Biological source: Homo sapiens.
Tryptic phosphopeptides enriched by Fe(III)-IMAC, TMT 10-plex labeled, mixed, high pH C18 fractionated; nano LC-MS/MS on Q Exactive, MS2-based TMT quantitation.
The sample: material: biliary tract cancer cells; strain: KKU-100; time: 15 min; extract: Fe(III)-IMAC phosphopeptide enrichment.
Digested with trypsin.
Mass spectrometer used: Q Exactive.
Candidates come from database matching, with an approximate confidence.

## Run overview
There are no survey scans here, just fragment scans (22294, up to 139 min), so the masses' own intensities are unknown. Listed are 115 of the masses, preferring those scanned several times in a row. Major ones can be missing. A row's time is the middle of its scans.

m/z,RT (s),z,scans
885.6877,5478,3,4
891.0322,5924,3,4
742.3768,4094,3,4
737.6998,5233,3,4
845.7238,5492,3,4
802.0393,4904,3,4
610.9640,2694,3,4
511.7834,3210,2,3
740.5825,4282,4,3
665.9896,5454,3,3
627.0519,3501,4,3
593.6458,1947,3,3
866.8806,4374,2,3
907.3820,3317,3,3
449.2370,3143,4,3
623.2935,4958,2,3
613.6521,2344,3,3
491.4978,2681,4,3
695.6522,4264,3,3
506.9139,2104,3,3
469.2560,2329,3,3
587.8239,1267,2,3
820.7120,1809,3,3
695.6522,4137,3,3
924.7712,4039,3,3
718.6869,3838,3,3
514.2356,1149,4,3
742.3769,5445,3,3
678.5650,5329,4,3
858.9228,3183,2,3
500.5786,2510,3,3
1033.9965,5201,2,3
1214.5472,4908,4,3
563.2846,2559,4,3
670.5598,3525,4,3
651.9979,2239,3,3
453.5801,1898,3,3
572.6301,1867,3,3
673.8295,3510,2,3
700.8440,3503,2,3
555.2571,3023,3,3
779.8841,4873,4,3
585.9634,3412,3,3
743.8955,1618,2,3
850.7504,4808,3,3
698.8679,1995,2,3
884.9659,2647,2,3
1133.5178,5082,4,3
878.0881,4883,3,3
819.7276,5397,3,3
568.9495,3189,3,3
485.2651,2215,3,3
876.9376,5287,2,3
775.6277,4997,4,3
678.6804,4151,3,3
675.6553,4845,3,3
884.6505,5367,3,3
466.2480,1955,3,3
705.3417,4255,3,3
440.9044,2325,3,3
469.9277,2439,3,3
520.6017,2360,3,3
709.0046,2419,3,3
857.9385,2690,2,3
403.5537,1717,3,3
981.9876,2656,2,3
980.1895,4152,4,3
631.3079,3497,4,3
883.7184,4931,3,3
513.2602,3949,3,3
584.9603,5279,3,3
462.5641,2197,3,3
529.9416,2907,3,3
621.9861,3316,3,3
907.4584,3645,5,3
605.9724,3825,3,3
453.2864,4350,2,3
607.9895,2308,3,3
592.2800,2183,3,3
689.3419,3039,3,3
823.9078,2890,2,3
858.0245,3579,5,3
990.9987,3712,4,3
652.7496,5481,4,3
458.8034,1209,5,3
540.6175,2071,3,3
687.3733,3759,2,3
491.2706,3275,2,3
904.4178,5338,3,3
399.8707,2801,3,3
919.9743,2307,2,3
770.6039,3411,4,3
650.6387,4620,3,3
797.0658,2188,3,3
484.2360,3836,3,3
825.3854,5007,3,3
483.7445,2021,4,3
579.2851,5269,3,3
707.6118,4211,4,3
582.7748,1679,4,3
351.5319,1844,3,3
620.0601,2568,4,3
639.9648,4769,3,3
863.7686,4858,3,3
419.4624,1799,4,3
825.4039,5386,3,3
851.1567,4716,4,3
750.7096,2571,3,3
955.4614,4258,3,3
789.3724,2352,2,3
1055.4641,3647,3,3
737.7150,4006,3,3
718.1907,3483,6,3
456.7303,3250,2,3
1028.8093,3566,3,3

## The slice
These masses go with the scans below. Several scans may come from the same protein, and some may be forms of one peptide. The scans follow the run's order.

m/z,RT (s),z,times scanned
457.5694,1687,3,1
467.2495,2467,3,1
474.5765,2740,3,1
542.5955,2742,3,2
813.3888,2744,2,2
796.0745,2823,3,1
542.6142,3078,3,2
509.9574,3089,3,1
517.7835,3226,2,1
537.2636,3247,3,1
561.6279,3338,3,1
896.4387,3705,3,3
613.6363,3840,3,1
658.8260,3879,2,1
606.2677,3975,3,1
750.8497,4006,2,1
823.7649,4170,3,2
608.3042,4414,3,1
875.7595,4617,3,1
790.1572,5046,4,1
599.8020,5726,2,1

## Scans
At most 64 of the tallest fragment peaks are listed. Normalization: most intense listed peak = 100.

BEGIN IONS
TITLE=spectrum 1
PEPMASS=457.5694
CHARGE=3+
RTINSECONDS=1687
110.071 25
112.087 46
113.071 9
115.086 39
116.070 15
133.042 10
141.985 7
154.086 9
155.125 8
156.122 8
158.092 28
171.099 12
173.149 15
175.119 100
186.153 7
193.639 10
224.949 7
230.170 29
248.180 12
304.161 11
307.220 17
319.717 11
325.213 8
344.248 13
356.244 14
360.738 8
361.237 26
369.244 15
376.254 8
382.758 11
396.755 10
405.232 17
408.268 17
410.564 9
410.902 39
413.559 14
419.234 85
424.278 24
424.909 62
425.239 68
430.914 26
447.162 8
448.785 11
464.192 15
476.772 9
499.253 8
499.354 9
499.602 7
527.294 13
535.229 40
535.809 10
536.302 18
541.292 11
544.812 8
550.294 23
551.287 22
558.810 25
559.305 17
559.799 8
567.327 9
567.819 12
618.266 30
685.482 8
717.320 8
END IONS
Suggested sequence: (tmt)-RLRT(ph)AC(cam)ER (firm)
Source protein: Heat shock cognate 71 kDa protein (HSPA8, P11142) (or a close relative)
Marked peaks:
| m/z | ion |
|---|---|
| 112.087 | Imm-R-NH3 |
| 133.042 | Imm-C(cam) |
| 158.092 | y1-NH3 |
| 175.119 | y1 |
| 193.639 | b1^2+ |
| 230.170 | whole tag |
| 304.161 | y2 |
| 319.717 | b3-NH3^2+ |
| 424.909 | parent-H3PO4^3+ |
| 425.239 | parent-H3PO4^3+ M+1 |
| 447.162 | y3-NH3 |
| 464.192 | y3 |
| 499.354 | b2 |
| 535.229 | y4 |
| 618.266 | y5-H3PO4 |

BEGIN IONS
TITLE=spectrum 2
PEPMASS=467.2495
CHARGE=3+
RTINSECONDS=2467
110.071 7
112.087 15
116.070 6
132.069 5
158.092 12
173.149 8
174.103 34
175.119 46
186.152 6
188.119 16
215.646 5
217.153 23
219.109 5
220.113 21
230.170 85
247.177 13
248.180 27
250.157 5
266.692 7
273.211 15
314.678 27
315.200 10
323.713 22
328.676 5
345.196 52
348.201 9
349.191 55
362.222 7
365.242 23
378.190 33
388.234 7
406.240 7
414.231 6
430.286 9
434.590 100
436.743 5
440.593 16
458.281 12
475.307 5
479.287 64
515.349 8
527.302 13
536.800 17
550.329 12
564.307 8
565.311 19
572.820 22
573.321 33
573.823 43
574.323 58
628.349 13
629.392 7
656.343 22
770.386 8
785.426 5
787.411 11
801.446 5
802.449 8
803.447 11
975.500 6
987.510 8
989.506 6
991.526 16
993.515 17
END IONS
Suggested sequence: (tmt)-DIS(ph)ENK(tmt)R (tentative) or (tmt)-DLS(ph)ENK(tmt)R (tentative)
Mass alone cannot separate the I and L versions.
Source protein: Heat shock cognate 71 kDa protein (HSPA8, P11142) (or a close relative)
Marked peaks under the best match:
| m/z | ion |
|---|---|
| 112.087 | Imm-R-NH3 |
| 158.092 | y1-NH3 |
| 175.119 | y1 |
| 230.170 | whole tag |
| 266.692 | y2^2+ |
| 315.200 | y3-NH3^2+ |
| 323.713 | y3^2+ |
| 345.196 | b1 |
| 388.234 | y4^2+ |
| 430.286 | a2 |
| 434.590 | parent-H3PO4^3+ |
| 458.281 | b2 |
| 479.287 | y6-H3PO4^2+ |
| 515.349 | y2-NH3 |
| 527.302 | b3-H3PO4 |
| 629.392 | y3-NH3 |
| 656.343 | b4-H3PO4 |
| 770.386 | b5-H3PO4 |

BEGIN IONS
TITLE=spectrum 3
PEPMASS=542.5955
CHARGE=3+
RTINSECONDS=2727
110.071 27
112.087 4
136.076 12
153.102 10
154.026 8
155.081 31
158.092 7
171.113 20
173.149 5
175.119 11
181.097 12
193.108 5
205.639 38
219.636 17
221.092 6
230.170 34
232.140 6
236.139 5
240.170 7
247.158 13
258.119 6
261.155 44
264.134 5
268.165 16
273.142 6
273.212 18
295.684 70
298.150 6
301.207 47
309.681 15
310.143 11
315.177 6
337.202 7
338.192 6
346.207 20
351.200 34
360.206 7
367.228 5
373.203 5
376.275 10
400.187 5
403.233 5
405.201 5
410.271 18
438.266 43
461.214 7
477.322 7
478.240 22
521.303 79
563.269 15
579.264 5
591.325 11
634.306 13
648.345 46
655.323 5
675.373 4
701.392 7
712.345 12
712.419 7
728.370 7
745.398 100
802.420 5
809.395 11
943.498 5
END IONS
Suggested sequence: (tmt)-AHT(ph)PTPGIYM(ox)GR (firm)
Source protein: Transformer-2 protein homolog alpha (TRA2A, Q13595)
Marked peaks:
| m/z | ion |
|---|---|
| 110.071 | Imm-H |
| 112.087 | Imm-R-NH3 |
| 136.076 | Imm-Y |
| 158.092 | y1-NH3 |
| 175.119 | y1 |
| 219.636 | b2^2+ |
| 230.170 | whole tag |
| 232.140 | y2 |
| 261.155 | b3-H3PO4^2+ |
| 268.165 | int(PGI) |
| 273.212 | a1 |
| 301.207 | b1 |
| 309.681 | b4-H3PO4^2+ |
| 310.143 | b3^2+ |
| 315.177 | y3-CH4SO |
| 360.206 | b5-H3PO4^2+ |
| 373.203 | y7-CH4SO^2+ |
| 400.187 | b5-H2O^2+ |
| 405.201 | y7^2+ |
| 410.271 | a2 |
| 438.266 | b2 |
| 478.240 | y4-CH4SO |
| 521.303 | b3-H3PO4 |
| 591.325 | y5-CH4SO |
| 648.345 | y6-CH4SO |
| 655.323 | y5 |
| 712.345 | y6 |
| 745.398 | y7-CH4SO |
| 809.395 | y7 |
| 943.498 | y9-CH4SO |

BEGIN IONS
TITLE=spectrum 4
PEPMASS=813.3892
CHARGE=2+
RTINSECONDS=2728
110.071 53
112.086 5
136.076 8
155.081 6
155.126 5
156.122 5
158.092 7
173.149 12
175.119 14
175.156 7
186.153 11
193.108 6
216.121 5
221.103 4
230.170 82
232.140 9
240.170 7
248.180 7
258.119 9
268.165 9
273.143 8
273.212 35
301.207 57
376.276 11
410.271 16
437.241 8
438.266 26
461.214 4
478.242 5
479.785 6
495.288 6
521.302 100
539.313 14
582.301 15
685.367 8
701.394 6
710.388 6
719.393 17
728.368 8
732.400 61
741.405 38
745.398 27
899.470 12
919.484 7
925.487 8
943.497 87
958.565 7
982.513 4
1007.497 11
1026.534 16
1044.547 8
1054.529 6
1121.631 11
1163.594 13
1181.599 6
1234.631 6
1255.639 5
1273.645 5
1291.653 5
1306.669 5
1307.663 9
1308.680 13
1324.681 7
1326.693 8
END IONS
Suggested sequence: (tmt)-AHT(ph)PTPGIYM(ox)GR (speculative) or (tmt)-AHTPT(ph)PGIYM(ox)GR (speculative)
The site of the modification is ambiguous.
Source protein: Transformer-2 protein homolog alpha (TRA2A, Q13595), if the peptide is right
Marked peaks under the best match:
| m/z | ion |
|---|---|
| 110.071 | Imm-H |
| 112.086 | Imm-R-NH3 |
| 136.076 | Imm-Y |
| 158.092 | y1-NH3 |
| 175.119 | y1 |
| 230.170 | whole tag |
| 232.140 | y2 |
| 268.165 | int(PGI) |
| 273.212 | a1 |
| 301.207 | b1 |
| 410.271 | a2 |
| 437.241 | b7-H3PO4^2+ |
| 438.266 | b2 |
| 478.242 | y4-CH4SO |
| 521.302 | b3-H3PO4 |
| 745.398 | y7-CH4SO |
| 943.497 | y9-CH4SO |
| 1007.497 | y9 |

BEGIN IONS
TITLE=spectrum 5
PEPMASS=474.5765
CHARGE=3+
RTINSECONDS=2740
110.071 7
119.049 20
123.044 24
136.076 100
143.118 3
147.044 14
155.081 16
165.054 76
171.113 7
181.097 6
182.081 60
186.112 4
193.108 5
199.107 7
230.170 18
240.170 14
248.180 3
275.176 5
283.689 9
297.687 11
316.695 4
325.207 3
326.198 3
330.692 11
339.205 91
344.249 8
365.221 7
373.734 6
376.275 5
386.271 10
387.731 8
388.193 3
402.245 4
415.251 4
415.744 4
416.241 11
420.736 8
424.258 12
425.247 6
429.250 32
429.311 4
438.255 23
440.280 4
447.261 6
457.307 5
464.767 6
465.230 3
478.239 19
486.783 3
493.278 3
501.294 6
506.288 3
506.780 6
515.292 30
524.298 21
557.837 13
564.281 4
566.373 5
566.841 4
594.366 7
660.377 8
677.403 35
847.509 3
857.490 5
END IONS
Suggested sequence: (tmt)-RAHT(ph)PTPGIY (good)
Source protein: Transformer-2 protein homolog alpha (TRA2A, Q13595)
Marked peaks:
| m/z | ion |
|---|---|
| 110.071 | Imm-H |
| 136.076 | Imm-Y |
| 143.118 | int(GI-CO) |
| 155.081 | int(PG) |
| 171.113 | int(GI) |
| 181.097 | int(PT-H2O) |
| 182.081 | y1 |
| 199.107 | int(PT) |
| 230.170 | whole tag |
| 297.687 | b3^2+ |
| 339.205 | b4-H3PO4^2+ |
| 386.271 | b1 |
| 387.731 | b5-H3PO4^2+ |
| 388.193 | b4^2+ |
| 429.311 | a2 |
| 438.255 | b6-H3PO4^2+ |
| 440.280 | b2-NH3 |
| 457.307 | b2 |
| 478.239 | b6-H2O^2+ |
| 486.783 | b7-H3PO4^2+ |
| 515.292 | b8-H3PO4^2+ |
| 564.281 | b8^2+ |
| 566.373 | a3 |
| 594.366 | b3 |
| 677.403 | b4-H3PO4 |

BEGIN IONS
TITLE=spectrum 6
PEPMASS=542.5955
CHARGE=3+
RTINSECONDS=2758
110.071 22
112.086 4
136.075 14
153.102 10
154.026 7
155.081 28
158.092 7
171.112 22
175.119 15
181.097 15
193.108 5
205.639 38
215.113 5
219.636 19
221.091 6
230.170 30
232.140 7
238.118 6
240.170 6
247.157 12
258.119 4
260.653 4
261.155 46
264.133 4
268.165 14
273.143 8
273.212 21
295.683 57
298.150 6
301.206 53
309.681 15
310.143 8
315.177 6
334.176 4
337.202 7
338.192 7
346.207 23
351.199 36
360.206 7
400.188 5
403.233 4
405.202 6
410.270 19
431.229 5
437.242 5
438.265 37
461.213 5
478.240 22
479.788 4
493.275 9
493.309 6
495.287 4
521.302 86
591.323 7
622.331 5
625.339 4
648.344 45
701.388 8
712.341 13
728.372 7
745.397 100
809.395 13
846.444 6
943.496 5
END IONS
The same precursor as scan 3. Shared peaks include that scan's b2, b2^2+, b3^2+, y1, y2, y6, y7 and y7^2+.
Suggested sequence: (tmt)-AHT(ph)PTPGIYM(ox)GR (firm)
Source protein: Transformer-2 protein homolog alpha (TRA2A, Q13595)
Marked peaks:
| m/z | ion |
|---|---|
| 110.071 | Imm-H |
| 112.086 | Imm-R-NH3 |
| 136.075 | Imm-Y |
| 155.081 | int(PG) |
| 158.092 | y1-NH3 |
| 171.112 | int(GI) |
| 175.119 | y1 |
| 215.113 | y2-NH3 |
| 219.636 | b2^2+ |
| 230.170 | whole tag |
| 232.140 | y2 |
| 261.155 | b3-H3PO4^2+ |
| 268.165 | int(PGI) |
| 273.212 | a1 |
| 301.206 | b1 |
| 309.681 | b4-H3PO4^2+ |
| 310.143 | b3^2+ |
| 315.177 | y3-CH4SO |
| 334.176 | int(GIY) |
| 360.206 | b5-H3PO4^2+ |
| 400.188 | b5-H2O^2+ |
| 405.202 | y7^2+ |
| 410.270 | a2 |
| 431.229 | int(PGIY) |
| 437.242 | b7-H3PO4^2+ |
| 438.265 | b2 |
| 478.240 | y4-CH4SO |
| 521.302 | b3-H3PO4 |
| 591.323 | y5-CH4SO |
| 648.344 | y6-CH4SO |
| 712.341 | y6 |
| 745.397 | y7-CH4SO |
| 809.395 | y7 |
| 846.444 | y8-CH4SO |
| 943.496 | y9-CH4SO |

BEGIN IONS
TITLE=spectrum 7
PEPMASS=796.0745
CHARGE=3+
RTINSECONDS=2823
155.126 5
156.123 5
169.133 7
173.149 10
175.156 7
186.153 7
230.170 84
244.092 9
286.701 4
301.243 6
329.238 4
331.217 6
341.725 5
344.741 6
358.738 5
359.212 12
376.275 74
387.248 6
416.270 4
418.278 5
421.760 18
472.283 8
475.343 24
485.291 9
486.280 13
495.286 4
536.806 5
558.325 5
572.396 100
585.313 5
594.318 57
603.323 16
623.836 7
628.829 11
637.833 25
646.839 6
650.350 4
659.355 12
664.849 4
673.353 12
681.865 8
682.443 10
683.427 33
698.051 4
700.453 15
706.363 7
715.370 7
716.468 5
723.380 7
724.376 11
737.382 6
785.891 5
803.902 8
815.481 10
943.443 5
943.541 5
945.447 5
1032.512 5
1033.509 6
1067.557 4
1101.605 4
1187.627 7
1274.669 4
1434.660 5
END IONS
Suggested sequence: (tmt)-EK(tmt)GS(ph)ETDSAQDQPVK(tmt) (firm)
Source protein: Glycylpeptide N-tetradecanoyltransferase 1 (NMT1, P30419)
Marked peaks:
| m/z | ion |
|---|---|
| 230.170 | whole tag |
| 244.092 | int(QD) |
| 286.701 | y3^2+ |
| 331.217 | a1 |
| 358.738 | b2^2+ |
| 359.212 | b1 |
| 376.275 | y1 |
| 387.248 | b3^2+ |
| 421.760 | b4-H3PO4^2+ |
| 475.343 | y2 |
| 486.280 | b5-H3PO4^2+ |
| 536.806 | b6-H3PO4^2+ |
| 572.396 | y3 |
| 594.318 | b7-H3PO4^2+ |
| 637.833 | b8-H3PO4^2+ |
| 673.353 | b9-H3PO4^2+ |
| 682.443 | y4-H2O |
| 683.427 | y4-NH3 |
| 700.453 | y4 |
| 716.468 | b2 |
| 737.382 | b10-H3PO4^2+ |
| 815.481 | y5 |
| 943.541 | y6 |
| 1101.605 | y8 |
| 1187.627 | b7-H3PO4 |
| 1274.669 | b8-H3PO4 |

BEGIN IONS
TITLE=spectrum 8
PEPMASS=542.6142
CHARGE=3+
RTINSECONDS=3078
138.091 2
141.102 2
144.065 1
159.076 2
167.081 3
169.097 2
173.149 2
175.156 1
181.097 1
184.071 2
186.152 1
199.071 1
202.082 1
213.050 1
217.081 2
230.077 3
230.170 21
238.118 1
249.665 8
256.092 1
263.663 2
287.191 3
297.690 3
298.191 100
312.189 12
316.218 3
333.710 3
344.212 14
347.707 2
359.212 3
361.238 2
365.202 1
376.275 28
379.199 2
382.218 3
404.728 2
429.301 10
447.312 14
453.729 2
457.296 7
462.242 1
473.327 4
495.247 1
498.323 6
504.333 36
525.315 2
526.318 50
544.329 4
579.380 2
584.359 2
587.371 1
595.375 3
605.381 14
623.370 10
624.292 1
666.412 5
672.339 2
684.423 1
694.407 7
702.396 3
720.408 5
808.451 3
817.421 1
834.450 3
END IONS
Suggested sequence: (tmt)-GGLS(ph)PANDTGAK(tmt) (firm)
Source protein: Glycylpeptide N-tetradecanoyltransferase 1 (NMT1, P30419)
Marked peaks:
| m/z | ion |
|---|---|
| 141.102 | int(PA-CO) |
| 159.076 | int(TG) |
| 169.097 | int(PA) |
| 199.071 | int(DT-H2O) |
| 202.082 | int(ND-CO) |
| 217.081 | int(DT) |
| 230.077 | int(ND) |
| 230.170 | whole tag |
| 287.191 | b1 |
| 316.218 | a2 |
| 344.212 | b2 |
| 376.275 | y1 |
| 429.301 | a3 |
| 447.312 | y2 |
| 457.296 | b3 |
| 504.333 | y3 |
| 526.318 | b4-H3PO4 |
| 587.371 | y4-H2O |
| 605.381 | y4 |
| 623.370 | b5-H3PO4 |
| 624.292 | b4 |
| 694.407 | b6-H3PO4 |
| 702.396 | y5-H2O |
| 720.408 | y5 |
| 808.451 | b7-H3PO4 |
| 817.421 | y6-NH3 |
| 834.450 | y6 |

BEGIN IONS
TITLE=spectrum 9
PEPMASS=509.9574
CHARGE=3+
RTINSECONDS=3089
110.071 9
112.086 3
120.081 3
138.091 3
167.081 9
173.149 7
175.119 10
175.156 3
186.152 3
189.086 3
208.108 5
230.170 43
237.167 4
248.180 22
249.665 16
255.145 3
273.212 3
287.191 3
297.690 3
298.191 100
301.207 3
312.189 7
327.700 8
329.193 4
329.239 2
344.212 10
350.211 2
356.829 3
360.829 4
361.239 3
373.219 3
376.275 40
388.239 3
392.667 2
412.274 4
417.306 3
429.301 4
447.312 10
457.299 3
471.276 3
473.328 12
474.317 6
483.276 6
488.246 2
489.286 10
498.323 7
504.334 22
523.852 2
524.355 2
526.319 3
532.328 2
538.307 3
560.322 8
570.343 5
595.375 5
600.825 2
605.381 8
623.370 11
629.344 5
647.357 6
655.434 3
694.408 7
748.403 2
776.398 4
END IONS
Compared with scan 8, the neutral mass is about 97.97 Da lighter. Shared peaks include that scan's b1, b2, b3, y1, y2, y3 and y4. Moved by the same mass: scan 8's b4 to 526.319.
Suggested sequence: (tmt)-GGLS(-h2o)PANDTGAK(tmt) (good)
Source protein: Glycylpeptide N-tetradecanoyltransferase 1 (NMT1, P30419)
Marked peaks:
| m/z | ion |
|---|---|
| 230.170 | whole tag |
| 287.191 | b1 |
| 344.212 | b2 |
| 376.275 | y1 |
| 429.301 | a3 |
| 447.312 | y2 |
| 457.299 | b3 |
| 498.323 | a4 |
| 504.334 | y3 |
| 526.319 | b4 |
| 595.375 | a5 |
| 605.381 | y4 |
| 623.370 | b5 |
| 694.408 | b6 |

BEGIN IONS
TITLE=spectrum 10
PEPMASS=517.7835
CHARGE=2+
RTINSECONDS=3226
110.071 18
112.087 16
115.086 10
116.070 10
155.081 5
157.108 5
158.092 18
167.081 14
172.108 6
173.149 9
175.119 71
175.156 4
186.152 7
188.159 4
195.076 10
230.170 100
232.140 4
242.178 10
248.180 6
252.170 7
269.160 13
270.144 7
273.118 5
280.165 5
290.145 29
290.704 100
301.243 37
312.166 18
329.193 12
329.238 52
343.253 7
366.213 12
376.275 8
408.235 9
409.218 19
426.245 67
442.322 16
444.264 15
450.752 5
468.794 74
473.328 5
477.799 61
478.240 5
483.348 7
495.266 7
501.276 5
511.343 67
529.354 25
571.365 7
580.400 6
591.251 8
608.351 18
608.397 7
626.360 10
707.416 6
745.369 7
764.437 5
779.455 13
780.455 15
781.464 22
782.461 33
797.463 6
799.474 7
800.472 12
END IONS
Suggested sequence: (tmt)-VLS(ph)PPGR (firm)
Source protein: Thioredoxin reductase 3 (TXNRD3, Q86VQ6)
Marked peaks:
| m/z | ion |
|---|---|
| 112.087 | Imm-R-NH3 |
| 155.081 | int(PG) |
| 157.108 | y1-H2O |
| 158.092 | y1-NH3 |
| 175.119 | y1 |
| 230.170 | whole tag |
| 232.140 | y2 |
| 301.243 | a1 |
| 312.166 | y3-NH3 |
| 329.193 | y3 |
| 329.238 | b1 |
| 408.235 | y4-H2O |
| 409.218 | y4-NH3 |
| 426.245 | y4 |
| 442.322 | b2 |
| 468.794 | parent-H3PO4^2+ |
| 495.266 | y5-H3PO4 |
| 511.343 | b3-H3PO4 |
| 608.351 | y6-H3PO4 |
| 608.397 | b4-H3PO4 |

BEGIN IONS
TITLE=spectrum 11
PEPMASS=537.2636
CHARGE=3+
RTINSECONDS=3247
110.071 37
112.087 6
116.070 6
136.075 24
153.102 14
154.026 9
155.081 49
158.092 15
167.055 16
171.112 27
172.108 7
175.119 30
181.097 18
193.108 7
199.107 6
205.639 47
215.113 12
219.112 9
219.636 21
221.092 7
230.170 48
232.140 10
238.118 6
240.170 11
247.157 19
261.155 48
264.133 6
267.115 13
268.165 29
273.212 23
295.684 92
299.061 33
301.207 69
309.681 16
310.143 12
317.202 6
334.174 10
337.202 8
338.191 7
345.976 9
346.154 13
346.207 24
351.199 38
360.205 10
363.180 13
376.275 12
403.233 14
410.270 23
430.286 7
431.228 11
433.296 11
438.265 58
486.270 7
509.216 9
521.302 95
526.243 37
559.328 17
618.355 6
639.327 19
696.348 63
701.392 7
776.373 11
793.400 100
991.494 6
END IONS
Compared with scan 3, the neutral mass is about 16.00 Da lighter. Recurring here: that scan's b1, b2, b2^2+, b3^2+, y1 and y2. Moved by the same mass: that scan's y5 to 639.327, y6 to 696.348, y7 to 793.400.
Suggested sequence: (tmt)-AHT(ph)PTPGIYMGR (firm)
Source protein: Transformer-2 protein homolog alpha (TRA2A, Q13595)
Marked peaks:
| m/z | ion |
|---|---|
| 110.071 | Imm-H |
| 112.087 | Imm-R-NH3 |
| 136.075 | Imm-Y |
| 155.081 | int(PG) |
| 158.092 | y1-NH3 |
| 171.112 | int(GI) |
| 175.119 | y1 |
| 181.097 | int(PT-H2O) |
| 199.107 | int(PT) |
| 215.113 | y2-NH3 |
| 219.636 | b2^2+ |
| 230.170 | whole tag |
| 232.140 | y2 |
| 261.155 | b3-H3PO4^2+ |
| 268.165 | int(PGI) |
| 273.212 | a1 |
| 301.207 | b1 |
| 309.681 | b4-H3PO4^2+ |
| 310.143 | b3^2+ |
| 334.174 | int(GIY) |
| 346.154 | y3-NH3 |
| 360.205 | b5-H3PO4^2+ |
| 363.180 | y3 |
| 410.270 | a2 |
| 431.228 | int(PGIY) |
| 438.265 | b2 |
| 509.216 | y4-NH3 |
| 521.302 | b3-H3PO4 |
| 526.243 | y4 |
| 618.355 | b4-H3PO4 |
| 639.327 | y5 |
| 696.348 | y6 |
| 776.373 | y7-NH3 |
| 793.400 | y7 |
| 991.494 | y9 |

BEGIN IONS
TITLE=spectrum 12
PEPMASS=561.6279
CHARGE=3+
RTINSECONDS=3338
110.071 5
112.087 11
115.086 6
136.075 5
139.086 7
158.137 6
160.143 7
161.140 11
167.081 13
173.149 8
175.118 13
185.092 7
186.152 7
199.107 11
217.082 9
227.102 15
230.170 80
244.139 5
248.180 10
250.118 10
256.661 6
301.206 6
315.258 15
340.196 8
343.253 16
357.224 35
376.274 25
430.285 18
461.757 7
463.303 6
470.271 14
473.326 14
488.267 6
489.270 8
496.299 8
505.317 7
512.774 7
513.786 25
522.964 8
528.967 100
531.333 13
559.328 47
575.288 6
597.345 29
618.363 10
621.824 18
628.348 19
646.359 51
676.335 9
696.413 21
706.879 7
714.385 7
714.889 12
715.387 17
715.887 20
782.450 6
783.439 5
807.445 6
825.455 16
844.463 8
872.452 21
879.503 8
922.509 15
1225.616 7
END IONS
Suggested sequence: (tmt)-ISESPEVTRLS(ph)R (tentative) or (tmt)-ISESPEVT(ph)RLSR (tentative)
The site of the modification is ambiguous.
Source protein: Pleckstrin homology domain-containing family A member 4 (PLEKHA4, Q9H4M7)
Marked peaks under the best match:
| m/z | ion |
|---|---|
| 112.087 | Imm-R-NH3 |
| 167.081 | int(SP-H2O) |
| 175.118 | y1 |
| 185.092 | int(SP) |
| 199.107 | int(PE-CO) |
| 217.082 | int(SE) |
| 227.102 | int(PE) |
| 230.170 | whole tag |
| 244.139 | y2-H3PO4 |
| 315.258 | a1 |
| 343.253 | b1 |
| 357.224 | y3-H3PO4 |
| 430.285 | b2 |
| 470.271 | y8-H3PO4^2+ |
| 513.786 | y9-H3PO4^2+ |
| 528.967 | parent-H3PO4^3+ |
| 531.333 | a3 |
| 559.328 | b3 |
| 618.363 | a4 |
| 621.824 | y11-H3PO4^2+ |
| 628.348 | b4-H2O |
| 646.359 | b4 |
| 844.463 | a6 |
| 872.452 | b6 |

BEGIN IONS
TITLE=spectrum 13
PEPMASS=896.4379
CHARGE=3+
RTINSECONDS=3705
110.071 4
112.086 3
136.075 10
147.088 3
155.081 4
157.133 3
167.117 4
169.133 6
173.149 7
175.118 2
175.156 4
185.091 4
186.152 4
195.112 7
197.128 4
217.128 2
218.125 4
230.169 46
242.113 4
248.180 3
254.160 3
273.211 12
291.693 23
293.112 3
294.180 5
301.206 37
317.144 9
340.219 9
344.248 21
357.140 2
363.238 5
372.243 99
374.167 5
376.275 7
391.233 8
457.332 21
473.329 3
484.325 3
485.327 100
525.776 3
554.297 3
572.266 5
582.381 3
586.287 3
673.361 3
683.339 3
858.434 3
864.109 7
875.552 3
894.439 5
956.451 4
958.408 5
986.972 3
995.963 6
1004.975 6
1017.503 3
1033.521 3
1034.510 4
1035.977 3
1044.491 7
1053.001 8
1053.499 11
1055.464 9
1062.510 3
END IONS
Suggested sequence: (tmt)-AAIPPPVYEEQDRPRS(ph)PTGPSN (good)
Source protein: Splicing factor 45 (RBM17, Q96I25)
Marked peaks:
| m/z | ion |
|---|---|
| 112.086 | Imm-R-NH3 |
| 136.075 | Imm-Y |
| 155.081 | int(GP) |
| 167.117 | int(PP-CO) |
| 169.133 | int(PV-CO) |
| 185.091 | int(PS) |
| 195.112 | int(PP) |
| 197.128 | int(PV) |
| 230.169 | whole tag |
| 242.113 | int(GPS) |
| 254.160 | int(RP) |
| 273.211 | a1 |
| 293.112 | int(YE) |
| 294.180 | int(PPV) |
| 301.206 | b1 |
| 317.144 | y3 |
| 344.248 | a2 |
| 357.140 | y4-NH3 |
| 372.243 | b2 |
| 374.167 | y4 |
| 391.233 | int(PPPV) |
| 457.332 | a3 |
| 485.327 | b3 |
| 525.776 | y10-H3PO4^2+ |
| 554.297 | int(PPPVY) |
| 572.266 | y6 |
| 582.381 | b4 |
| 586.287 | int(PPVYE) |
| 683.339 | int(PPPVYE) |
| 875.552 | b7 |
| 894.439 | y9-H3PO4 |
| 1053.001 | y19-H3PO4^2+ |
| 1053.499 | y19-H3PO4^2+ M+1 |

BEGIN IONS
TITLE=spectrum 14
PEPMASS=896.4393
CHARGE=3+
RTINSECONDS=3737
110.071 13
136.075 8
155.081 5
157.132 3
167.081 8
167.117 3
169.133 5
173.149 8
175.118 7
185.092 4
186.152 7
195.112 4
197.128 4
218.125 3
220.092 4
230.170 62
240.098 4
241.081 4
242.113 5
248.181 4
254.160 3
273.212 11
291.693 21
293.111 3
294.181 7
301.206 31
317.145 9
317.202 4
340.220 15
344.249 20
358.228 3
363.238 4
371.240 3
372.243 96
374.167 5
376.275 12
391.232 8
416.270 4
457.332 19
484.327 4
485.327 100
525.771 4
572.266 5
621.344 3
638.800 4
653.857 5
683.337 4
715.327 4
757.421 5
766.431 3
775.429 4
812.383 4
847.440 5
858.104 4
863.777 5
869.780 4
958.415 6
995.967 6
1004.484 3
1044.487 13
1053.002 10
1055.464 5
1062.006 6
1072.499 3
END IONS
The same precursor as scan 13. Shared peaks include scan 13's b1, b2, b3, y3, y4 and y6.
Suggested sequence: (tmt)-AAIPPPVYEEQDRPRS(ph)PTGPSN (fair)
Source protein: Splicing factor 45 (RBM17, Q96I25), if the peptide is right
Marked peaks:
| m/z | ion |
|---|---|
| 136.075 | Imm-Y |
| 155.081 | int(GP) |
| 167.081 | int(PS-H2O) |
| 167.117 | int(PP-CO) |
| 169.133 | int(PV-CO) |
| 185.092 | int(PS) |
| 195.112 | int(PP) |
| 197.128 | int(PV) |
| 220.092 | y2 |
| 230.170 | whole tag |
| 242.113 | int(GPS) |
| 254.160 | int(RP) |
| 273.212 | a1 |
| 293.111 | int(YE) |
| 294.181 | int(PPV) |
| 301.206 | b1 |
| 317.145 | y3 |
| 344.249 | a2 |
| 372.243 | b2 |
| 374.167 | y4 |
| 391.232 | int(PPPV) |
| 457.332 | a3 |
| 485.327 | b3 |
| 525.771 | y10-H3PO4^2+ |
| 572.266 | y6 |
| 683.337 | int(PPPVYE) |
| 715.327 | int(PPVYEE) |
| 863.777 | parent-H3PO4^3+ |
| 1004.484 | y18-H3PO4^2+ |
| 1053.002 | y19-H3PO4^2+ |

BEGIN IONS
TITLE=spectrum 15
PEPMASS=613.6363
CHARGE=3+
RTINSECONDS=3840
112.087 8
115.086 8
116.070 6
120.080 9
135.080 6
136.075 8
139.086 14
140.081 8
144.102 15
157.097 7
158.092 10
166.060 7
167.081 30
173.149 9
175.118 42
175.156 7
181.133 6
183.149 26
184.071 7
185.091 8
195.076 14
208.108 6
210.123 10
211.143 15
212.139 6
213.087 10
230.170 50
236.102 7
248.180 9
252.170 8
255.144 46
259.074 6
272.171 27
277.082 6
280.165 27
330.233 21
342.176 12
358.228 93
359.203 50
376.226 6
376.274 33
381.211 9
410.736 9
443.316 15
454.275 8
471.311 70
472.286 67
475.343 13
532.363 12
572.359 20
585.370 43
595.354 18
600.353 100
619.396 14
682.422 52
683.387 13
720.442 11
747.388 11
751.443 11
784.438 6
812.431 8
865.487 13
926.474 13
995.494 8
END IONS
Suggested sequence: (tmt)-QLEM(ox)ENS(ph)PLLSPR (firm)
Source protein: Band 4.1-like protein 5 (EPB41L5, Q9HCM4)
Marked peaks:
| m/z | ion |
|---|---|
| 112.087 | Imm-R-NH3 |
| 157.097 | int(SP-CO) |
| 158.092 | y1-NH3 |
| 167.081 | int(SP-H2O) |
| 175.118 | y1 |
| 183.149 | int(PL-CO) |
| 185.091 | int(SP) |
| 211.143 | int(PL) |
| 230.170 | whole tag |
| 255.144 | y2-NH3 |
| 259.074 | int(EM(ox)-H2O) |
| 272.171 | y2 |
| 277.082 | int(EM(ox)) |
| 330.233 | a1 |
| 342.176 | y3-NH3 |
| 358.228 | b1 |
| 359.203 | y3 |
| 376.226 | y7-H3PO4^2+ |
| 443.316 | a2 |
| 454.275 | y4-H2O |
| 471.311 | b2 |
| 472.286 | y4 |
| 572.359 | a3 |
| 585.370 | y5 |
| 600.353 | b3 |
| 682.422 | y6 |
| 683.387 | b4-CH4SO |
| 747.388 | b4 |
| 751.443 | y7-H3PO4 |
| 812.431 | b5-CH4SO |
| 865.487 | y8-H3PO4 |
| 926.474 | b6-CH4SO |

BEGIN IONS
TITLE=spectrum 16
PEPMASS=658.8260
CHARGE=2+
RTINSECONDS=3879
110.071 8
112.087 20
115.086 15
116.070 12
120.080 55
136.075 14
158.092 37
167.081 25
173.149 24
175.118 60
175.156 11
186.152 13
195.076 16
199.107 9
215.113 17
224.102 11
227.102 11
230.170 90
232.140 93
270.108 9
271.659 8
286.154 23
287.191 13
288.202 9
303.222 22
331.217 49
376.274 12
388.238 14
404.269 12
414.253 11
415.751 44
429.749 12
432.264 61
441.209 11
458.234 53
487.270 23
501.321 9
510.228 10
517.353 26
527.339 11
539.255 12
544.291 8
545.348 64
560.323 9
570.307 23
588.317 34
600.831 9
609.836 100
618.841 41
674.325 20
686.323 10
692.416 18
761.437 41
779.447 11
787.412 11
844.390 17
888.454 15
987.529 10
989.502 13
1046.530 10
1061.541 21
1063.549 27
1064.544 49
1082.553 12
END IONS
Suggested sequence: (tmt)-TTIFS(ph)PEGR (firm)
Source protein: Proteasome subunit alpha type-4 (PSMA4, P25789)
Marked peaks:
| m/z | ion |
|---|---|
| 112.087 | Imm-R-NH3 |
| 120.080 | Imm-F |
| 158.092 | y1-NH3 |
| 175.118 | y1 |
| 199.107 | int(PE-CO) |
| 215.113 | y2-NH3 |
| 227.102 | int(PE) |
| 230.170 | whole tag |
| 232.140 | y2 |
| 303.222 | a1 |
| 331.217 | b1 |
| 404.269 | a2 |
| 414.253 | b2-H2O |
| 432.264 | b2 |
| 441.209 | y4-NH3 |
| 458.234 | y4 |
| 517.353 | a3 |
| 527.339 | b3-H2O |
| 545.348 | b3 |
| 609.836 | parent-H3PO4^2+ |
| 674.325 | y6-H3PO4 |
| 692.416 | b4 |
| 761.437 | b5-H3PO4 |
| 787.412 | y7-H3PO4 |
| 888.454 | y8-H3PO4 |
| 987.529 | b7-H3PO4 |

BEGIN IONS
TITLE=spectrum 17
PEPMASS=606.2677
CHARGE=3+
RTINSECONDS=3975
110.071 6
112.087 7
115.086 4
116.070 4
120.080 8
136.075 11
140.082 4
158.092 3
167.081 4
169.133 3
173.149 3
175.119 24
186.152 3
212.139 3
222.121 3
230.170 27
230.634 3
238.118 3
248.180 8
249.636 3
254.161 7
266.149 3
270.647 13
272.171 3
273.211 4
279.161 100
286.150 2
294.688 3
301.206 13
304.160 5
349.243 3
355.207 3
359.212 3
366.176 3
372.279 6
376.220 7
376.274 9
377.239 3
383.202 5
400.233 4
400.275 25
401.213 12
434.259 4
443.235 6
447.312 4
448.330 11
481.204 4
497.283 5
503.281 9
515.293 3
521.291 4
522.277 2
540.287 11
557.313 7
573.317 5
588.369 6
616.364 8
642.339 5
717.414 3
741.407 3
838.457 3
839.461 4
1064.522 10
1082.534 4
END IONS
Suggested sequence: (tmt)-FGSLT(ph)YS(ph)DPRER (speculative) or (tmt)-FGSLT(ph)Y(ph)SDPRER (speculative) or (tmt)-FGSLTY(ph)S(ph)DPRER (speculative) or (tmt)-FGS(ph)LTY(ph)SDPRER (speculative)
The site of the modification is ambiguous.
Source protein: GATOR2 complex protein WDR59 (WDR59, Q6PJI9)
Marked peaks under the best match:
| m/z | ion |
|---|---|
| 112.087 | Imm-R-NH3 |
| 120.080 | Imm-F |
| 136.075 | Imm-Y |
| 158.092 | y1-NH3 |
| 175.119 | y1 |
| 222.121 | y3-NH3^2+ |
| 230.170 | whole tag |
| 230.634 | y3^2+ |
| 254.161 | int(PR) |
| 270.647 | y4-NH3^2+ |
| 279.161 | y4^2+ |
| 286.150 | y2-H2O |
| 304.160 | y2 |
| 349.243 | a1 |
| 377.239 | b1 |
| 383.202 | int(PRE) |
| 434.259 | b2 |
| 443.235 | y3-NH3 |
| 503.281 | b3-H2O |
| 521.291 | b3 |
| 540.287 | y4-NH3 |
| 557.313 | y4 |
| 616.364 | b4-H2O |
| 717.414 | b5-H3PO4 |

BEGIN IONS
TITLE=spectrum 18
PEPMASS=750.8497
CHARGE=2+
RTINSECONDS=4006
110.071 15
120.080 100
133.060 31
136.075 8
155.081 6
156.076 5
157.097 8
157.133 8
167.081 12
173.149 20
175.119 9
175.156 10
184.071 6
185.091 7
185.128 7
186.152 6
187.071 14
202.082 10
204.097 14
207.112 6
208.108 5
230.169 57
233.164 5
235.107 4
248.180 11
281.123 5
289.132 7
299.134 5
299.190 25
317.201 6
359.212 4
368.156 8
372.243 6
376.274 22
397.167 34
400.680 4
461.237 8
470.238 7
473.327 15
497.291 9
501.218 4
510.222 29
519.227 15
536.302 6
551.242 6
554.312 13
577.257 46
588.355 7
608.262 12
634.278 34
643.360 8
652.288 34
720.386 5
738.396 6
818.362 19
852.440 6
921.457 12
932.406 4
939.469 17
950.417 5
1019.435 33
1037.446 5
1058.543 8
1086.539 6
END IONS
Suggested sequence: (tmt)-S(ph)PTGPSNSFLAN (firm)
Source protein: Splicing factor 45 (RBM17, Q96I25)
Marked peaks:
| m/z | ion |
|---|---|
| 120.080 | Imm-F |
| 133.060 | y1 |
| 155.081 | int(GP) |
| 157.097 | int(PS-CO) |
| 157.133 | int(LA-CO) |
| 167.081 | int(PS-H2O) |
| 184.071 | int(SN-H2O) |
| 185.091 | int(PS) |
| 185.128 | int(LA) |
| 187.071 | y2-NH3 |
| 202.082 | int(SN) |
| 204.097 | y2 |
| 207.112 | int(SF-CO) |
| 230.169 | whole tag |
| 235.107 | int(SF) |
| 281.123 | int(PSN-H2O) |
| 299.134 | int(PSN) |
| 397.167 | b1 |
| 497.291 | b3-H3PO4 |
| 554.312 | b4-H3PO4 |
| 577.257 | b3-H2O |
| 634.278 | b4-H2O |
| 652.288 | b4 |
| 738.396 | b6-H3PO4 |
| 818.362 | b6-H2O |
| 852.440 | b7-H3PO4 |
| 932.406 | b7-H2O |
| 939.469 | b8-H3PO4 |
| 950.417 | b7 |
| 1019.435 | b8-H2O |
| 1037.446 | b8 |
| 1086.539 | b9-H3PO4 |

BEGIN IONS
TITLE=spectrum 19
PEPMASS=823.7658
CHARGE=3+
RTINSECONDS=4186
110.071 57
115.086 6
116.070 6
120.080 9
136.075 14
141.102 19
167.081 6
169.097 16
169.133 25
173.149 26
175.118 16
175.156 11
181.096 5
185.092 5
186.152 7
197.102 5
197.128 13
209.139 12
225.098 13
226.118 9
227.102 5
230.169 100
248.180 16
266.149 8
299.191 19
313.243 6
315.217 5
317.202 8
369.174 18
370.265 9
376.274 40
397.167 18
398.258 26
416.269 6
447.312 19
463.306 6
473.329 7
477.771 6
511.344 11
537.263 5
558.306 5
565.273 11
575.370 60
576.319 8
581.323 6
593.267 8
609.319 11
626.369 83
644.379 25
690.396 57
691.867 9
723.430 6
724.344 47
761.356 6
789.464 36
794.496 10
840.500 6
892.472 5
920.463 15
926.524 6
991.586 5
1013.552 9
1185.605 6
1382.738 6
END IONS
Suggested sequence: (tmt)-S(ph)VIDPVPAPVGDSHVDGAAK(tmt) (firm)
Source protein: Serine/threonine-protein kinase PAK 2 (PAK2, Q13177)
Marked peaks:
| m/z | ion |
|---|---|
| 110.071 | Imm-H |
| 141.102 | int(PA-CO) |
| 169.097 | int(PA) |
| 169.133 | int(PV-CO) |
| 197.102 | int(SH-CO) |
| 197.128 | int(PV) |
| 225.098 | int(SH) |
| 230.169 | whole tag |
| 266.149 | int(PAP) |
| 369.174 | a1 |
| 376.274 | y1 |
| 397.167 | b1 |
| 398.258 | b2-H3PO4 |
| 447.312 | y2 |
| 511.344 | b3-H3PO4 |
| 537.263 | int(PAPVGD) |
| 575.370 | y4 |
| 581.323 | a3 |
| 593.267 | int(PVGDSH) |
| 609.319 | b3 |
| 626.369 | b4-H3PO4 |
| 690.396 | y5 |
| 724.344 | b4 |
| 789.464 | y6 |
| 892.472 | a6 |
| 920.463 | b6 |
| 926.524 | y7 |
| 1013.552 | y8 |
| 1185.605 | b9 |

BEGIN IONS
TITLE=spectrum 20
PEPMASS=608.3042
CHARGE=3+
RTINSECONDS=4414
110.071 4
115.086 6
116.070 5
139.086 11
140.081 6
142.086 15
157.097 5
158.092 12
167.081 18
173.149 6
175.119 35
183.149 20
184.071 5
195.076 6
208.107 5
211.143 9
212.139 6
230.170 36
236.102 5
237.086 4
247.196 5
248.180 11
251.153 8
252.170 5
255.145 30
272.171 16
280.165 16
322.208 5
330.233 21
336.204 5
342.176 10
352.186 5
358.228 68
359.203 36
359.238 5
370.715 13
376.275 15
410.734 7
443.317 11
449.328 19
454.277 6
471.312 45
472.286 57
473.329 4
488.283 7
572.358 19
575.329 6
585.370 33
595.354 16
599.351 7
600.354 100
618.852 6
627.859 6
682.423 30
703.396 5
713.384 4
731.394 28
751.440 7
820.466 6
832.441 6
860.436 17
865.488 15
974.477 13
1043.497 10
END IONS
Relative to scan 15, the neutral mass is about 16.00 Da lighter. Recurring here: that scan's b2, b3, y1, y2, y3, y4, y5 and y6. Moved by the same mass: scan 15's b4 to 731.394.
Suggested sequence: (tmt)-QLEMENS(ph)PLLSPR (firm)
Source protein: Band 4.1-like protein 5 (EPB41L5, Q9HCM4)
Marked peaks:
| m/z | ion |
|---|---|
| 158.092 | y1-NH3 |
| 175.119 | y1 |
| 183.149 | int(PL-CO) |
| 211.143 | int(PL) |
| 230.170 | whole tag |
| 255.145 | y2-NH3 |
| 272.171 | y2 |
| 330.233 | a1 |
| 342.176 | y3-NH3 |
| 358.228 | b1 |
| 359.203 | y3 |
| 443.317 | a2 |
| 454.277 | y4-H2O |
| 471.312 | b2 |
| 472.286 | y4 |
| 572.358 | a3 |
| 585.370 | y5 |
| 600.354 | b3 |
| 682.423 | y6 |
| 703.396 | a4 |
| 713.384 | b4-H2O |
| 731.394 | b4 |
| 751.440 | y7-H3PO4 |
| 832.441 | a5 |
| 860.436 | b5 |
| 865.488 | y8-H3PO4 |
| 974.477 | b6 |
| 1043.497 | b7-H3PO4 |

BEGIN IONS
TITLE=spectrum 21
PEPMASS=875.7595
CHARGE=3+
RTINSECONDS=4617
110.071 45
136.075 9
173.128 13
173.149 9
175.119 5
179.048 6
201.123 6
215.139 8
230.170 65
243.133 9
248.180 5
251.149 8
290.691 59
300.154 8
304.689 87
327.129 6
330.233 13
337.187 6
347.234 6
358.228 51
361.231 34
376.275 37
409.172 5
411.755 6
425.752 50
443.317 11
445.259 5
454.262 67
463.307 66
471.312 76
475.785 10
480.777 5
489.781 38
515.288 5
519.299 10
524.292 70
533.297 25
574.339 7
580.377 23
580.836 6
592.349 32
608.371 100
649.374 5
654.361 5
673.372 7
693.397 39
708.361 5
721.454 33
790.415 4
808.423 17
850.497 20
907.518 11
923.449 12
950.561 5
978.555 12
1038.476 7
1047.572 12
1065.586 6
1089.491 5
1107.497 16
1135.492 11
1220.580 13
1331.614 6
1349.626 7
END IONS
Suggested sequence: (tmt)-QLHLEGASLELS(ph)DDDTESK(tmt) (firm)
Source protein: Myosin-10 (MYH10, P35580)
Marked peaks:
| m/z | ion |
|---|---|
| 110.071 | Imm-H |
| 173.128 | int(SL-CO) |
| 201.123 | int(SL) |
| 215.139 | int(LE-CO) |
| 230.170 | whole tag |
| 243.133 | int(LE) |
| 251.149 | int(LH) |
| 300.154 | int(LEG) |
| 304.689 | b3^2+ |
| 330.233 | a1 |
| 358.228 | b1 |
| 361.231 | b4^2+ |
| 376.275 | y1 |
| 425.752 | b5^2+ |
| 443.317 | a2 |
| 445.259 | b6-H2O^2+ |
| 454.262 | b6^2+ |
| 463.307 | y2 |
| 471.312 | b2 |
| 480.777 | b7-H2O^2+ |
| 489.781 | b7^2+ |
| 524.292 | b8-H2O^2+ |
| 533.297 | b8^2+ |
| 574.339 | y3-H2O |
| 580.377 | a3 |
| 580.836 | b9-H2O^2+ |
| 592.349 | y3 |
| 608.371 | b3 |
| 654.361 | b10^2+ |
| 693.397 | y4 |
| 721.454 | b4 |
| 790.415 | y5-H2O |
| 808.423 | y5 |
| 850.497 | b5 |
| 907.518 | b6 |
| 923.449 | y6 |
| 950.561 | a7 |
| 978.555 | b7 |
| 1038.476 | y7 |
| 1047.572 | b8-H2O |
| 1065.586 | b8 |
| 1107.497 | y8-H3PO4 |
| 1220.580 | y9-H3PO4 |
| 1349.626 | y10-H3PO4 |

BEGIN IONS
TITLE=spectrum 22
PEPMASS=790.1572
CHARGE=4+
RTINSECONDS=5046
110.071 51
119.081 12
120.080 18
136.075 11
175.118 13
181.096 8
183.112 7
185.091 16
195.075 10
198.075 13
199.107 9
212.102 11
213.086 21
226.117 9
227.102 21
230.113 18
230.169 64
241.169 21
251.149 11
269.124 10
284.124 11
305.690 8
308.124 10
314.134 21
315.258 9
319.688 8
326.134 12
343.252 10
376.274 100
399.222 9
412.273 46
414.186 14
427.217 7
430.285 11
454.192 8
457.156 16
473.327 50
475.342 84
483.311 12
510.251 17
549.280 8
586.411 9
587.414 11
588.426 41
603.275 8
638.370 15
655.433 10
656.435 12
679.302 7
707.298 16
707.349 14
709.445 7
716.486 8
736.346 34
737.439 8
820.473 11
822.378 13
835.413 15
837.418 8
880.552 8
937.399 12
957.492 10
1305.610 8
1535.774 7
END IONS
Suggested sequence: (tmt)-LS(ph)PEVTQPDEDLHLQAEETQLVK(tmt) (good)
Source protein: Zinc finger protein 624 (ZNF624, Q9P2J8)
Marked peaks:
| m/z | ion |
|---|---|
| 110.071 | Imm-H |
| 185.091 | int(PD-CO) |
| 199.107 | int(PE-CO) |
| 212.102 | int(TQ-H2O) |
| 213.086 | int(PD) |
| 226.117 | int(QP) |
| 227.102 | int(PE) |
| 230.113 | int(TQ) |
| 230.169 | whole tag |
| 251.149 | int(LH) |
| 315.258 | a1 |
| 343.252 | b1 |
| 376.274 | y1 |
| 412.273 | b2-H3PO4 |
| 427.217 | int(PEVT) |
| 457.156 | int(PDED) |
| 475.342 | y2 |
| 510.251 | b2 |
| 588.426 | y3 |
| 638.370 | b4-H3PO4 |
| 707.298 | int(PDEDLH) |
| 716.486 | y4 |
| 736.346 | b4 |
| 737.439 | b5-H3PO4 |
| 835.413 | b5 |
| 957.492 | b15-H3PO4^2+ |
| 1535.774 | b12-H3PO4 |

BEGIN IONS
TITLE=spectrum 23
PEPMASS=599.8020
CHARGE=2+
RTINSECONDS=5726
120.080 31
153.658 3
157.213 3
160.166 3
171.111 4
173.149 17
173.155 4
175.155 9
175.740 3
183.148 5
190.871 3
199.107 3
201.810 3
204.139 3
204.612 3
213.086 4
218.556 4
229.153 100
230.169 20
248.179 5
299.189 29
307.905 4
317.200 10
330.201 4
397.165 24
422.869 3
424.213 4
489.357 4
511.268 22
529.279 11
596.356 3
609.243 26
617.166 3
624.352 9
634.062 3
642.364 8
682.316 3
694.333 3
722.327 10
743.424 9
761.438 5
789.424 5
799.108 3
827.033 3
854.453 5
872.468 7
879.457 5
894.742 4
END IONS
Suggested sequence: (tmt)-S(ph)PDLFTPL (fair) or (tmt)-SPDLFT(ph)PL (speculative)
The site of the modification is ambiguous.
Source protein: Pleckstrin homology domain-containing family A member 4 (PLEKHA4, Q9H4M7)
Marked peaks under the best match:
| m/z | ion |
|---|---|
| 120.080 | Imm-F |
| 171.111 | int(TP-CO) |
| 199.107 | int(TP) |
| 213.086 | int(PD) |
| 229.153 | y2 |
| 230.169 | whole tag |
| 330.201 | y3 |
| 397.165 | b1 |
| 511.268 | b3-H3PO4 |
| 609.243 | b3 |
| 624.352 | b4-H3PO4 |
| 694.333 | a4 |
| 722.327 | b4 |
| 872.468 | b6-H3PO4 |

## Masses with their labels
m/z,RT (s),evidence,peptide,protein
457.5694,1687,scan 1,(tmt)-RLRT(ph)AC(cam)ER,HSPA8 (or a close relative)
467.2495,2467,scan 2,(tmt)-DIS(ph)ENK(tmt)R (I or L uncertain),HSPA8 (or a close relative)
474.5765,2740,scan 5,(tmt)-RAHT(ph)PTPGIY,TRA2A
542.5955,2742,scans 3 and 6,(tmt)-AHT(ph)PTPGIYM(ox)GR,TRA2A
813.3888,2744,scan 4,(tmt)-AHT(ph)PTPGIYM(ox)GR (only a guess),"TRA2A, if the peptide is right"
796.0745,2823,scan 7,(tmt)-EK(tmt)GS(ph)ETDSAQDQPVK(tmt),NMT1
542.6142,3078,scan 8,(tmt)-GGLS(ph)PANDTGAK(tmt),NMT1
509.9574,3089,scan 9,(tmt)-GGLS(-h2o)PANDTGAK(tmt),NMT1
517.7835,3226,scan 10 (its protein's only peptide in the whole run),(tmt)-VLS(ph)PPGR,TXNRD3 (rests on one peptide)
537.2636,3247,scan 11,(tmt)-AHT(ph)PTPGIYMGR,TRA2A
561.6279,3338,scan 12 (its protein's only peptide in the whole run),(tmt)-ISESPEVTRLS(ph)R (site uncertain),PLEKHA4 (rests on one peptide)
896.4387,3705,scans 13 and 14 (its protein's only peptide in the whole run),(tmt)-AAIPPPVYEEQDRPRS(ph)PTGPSN,RBM17 (rests on one peptide)
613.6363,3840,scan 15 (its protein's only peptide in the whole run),(tmt)-QLEM(ox)ENS(ph)PLLSPR,EPB41L5 (rests on one peptide)
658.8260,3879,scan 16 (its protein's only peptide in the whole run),(tmt)-TTIFS(ph)PEGR,PSMA4 (rests on one peptide)
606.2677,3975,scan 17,(tmt)-FGSLT(ph)YS(ph)DPRER (site uncertain),WDR59
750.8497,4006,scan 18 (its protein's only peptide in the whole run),(tmt)-S(ph)PTGPSNSFLAN,RBM17 (rests on one peptide)
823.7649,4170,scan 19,(tmt)-S(ph)VIDPVPAPVGDSHVDGAAK(tmt),PAK2
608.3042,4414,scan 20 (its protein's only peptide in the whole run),(tmt)-QLEMENS(ph)PLLSPR,EPB41L5 (rests on one peptide)
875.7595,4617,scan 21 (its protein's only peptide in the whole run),(tmt)-QLHLEGASLELS(ph)DDDTESK(tmt),MYH10 (rests on one peptide)
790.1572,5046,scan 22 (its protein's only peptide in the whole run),(tmt)-LS(ph)PEVTQPDEDLHLQAEETQLVK(tmt),ZNF624 (rests on one peptide)
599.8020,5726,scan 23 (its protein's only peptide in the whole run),(tmt)-S(ph)PDLFTPL (site uncertain),PLEKHA4 (rests on one peptide)

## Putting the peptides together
- Scans 1 and 2: 2 peptides of Heat shock cognate 71 kDa protein (HSPA8, P11142). These scans cover residues 252-258 and 262-269 of its 646 residues. Each could also come from a close relative.
- Scans 3, 5, 6 and 11: 2 peptides of Transformer-2 protein homolog alpha (TRA2A, Q13595). These scans cover residues 199-211 of its 282 residues. Scan 4 may belong here too.
- Scans 7, 8 and 9: 2 peptides of Glycylpeptide N-tetradecanoyltransferase 1 (NMT1, P30419). These scans cover residues 44-55 and 66-80 of its 496 residues.
- Scans 12 and 23: 2 peptides of Pleckstrin homology domain-containing family A member 4 (PLEKHA4, Q9H4M7). These scans cover residues 191-202 and 229-236 of its 779 residues.
- Scans 13 and 18: 2 peptides of Splicing factor 45 (RBM17, Q96I25). These scans cover residues 207-233 of its 401 residues. Scan 14 may belong here too.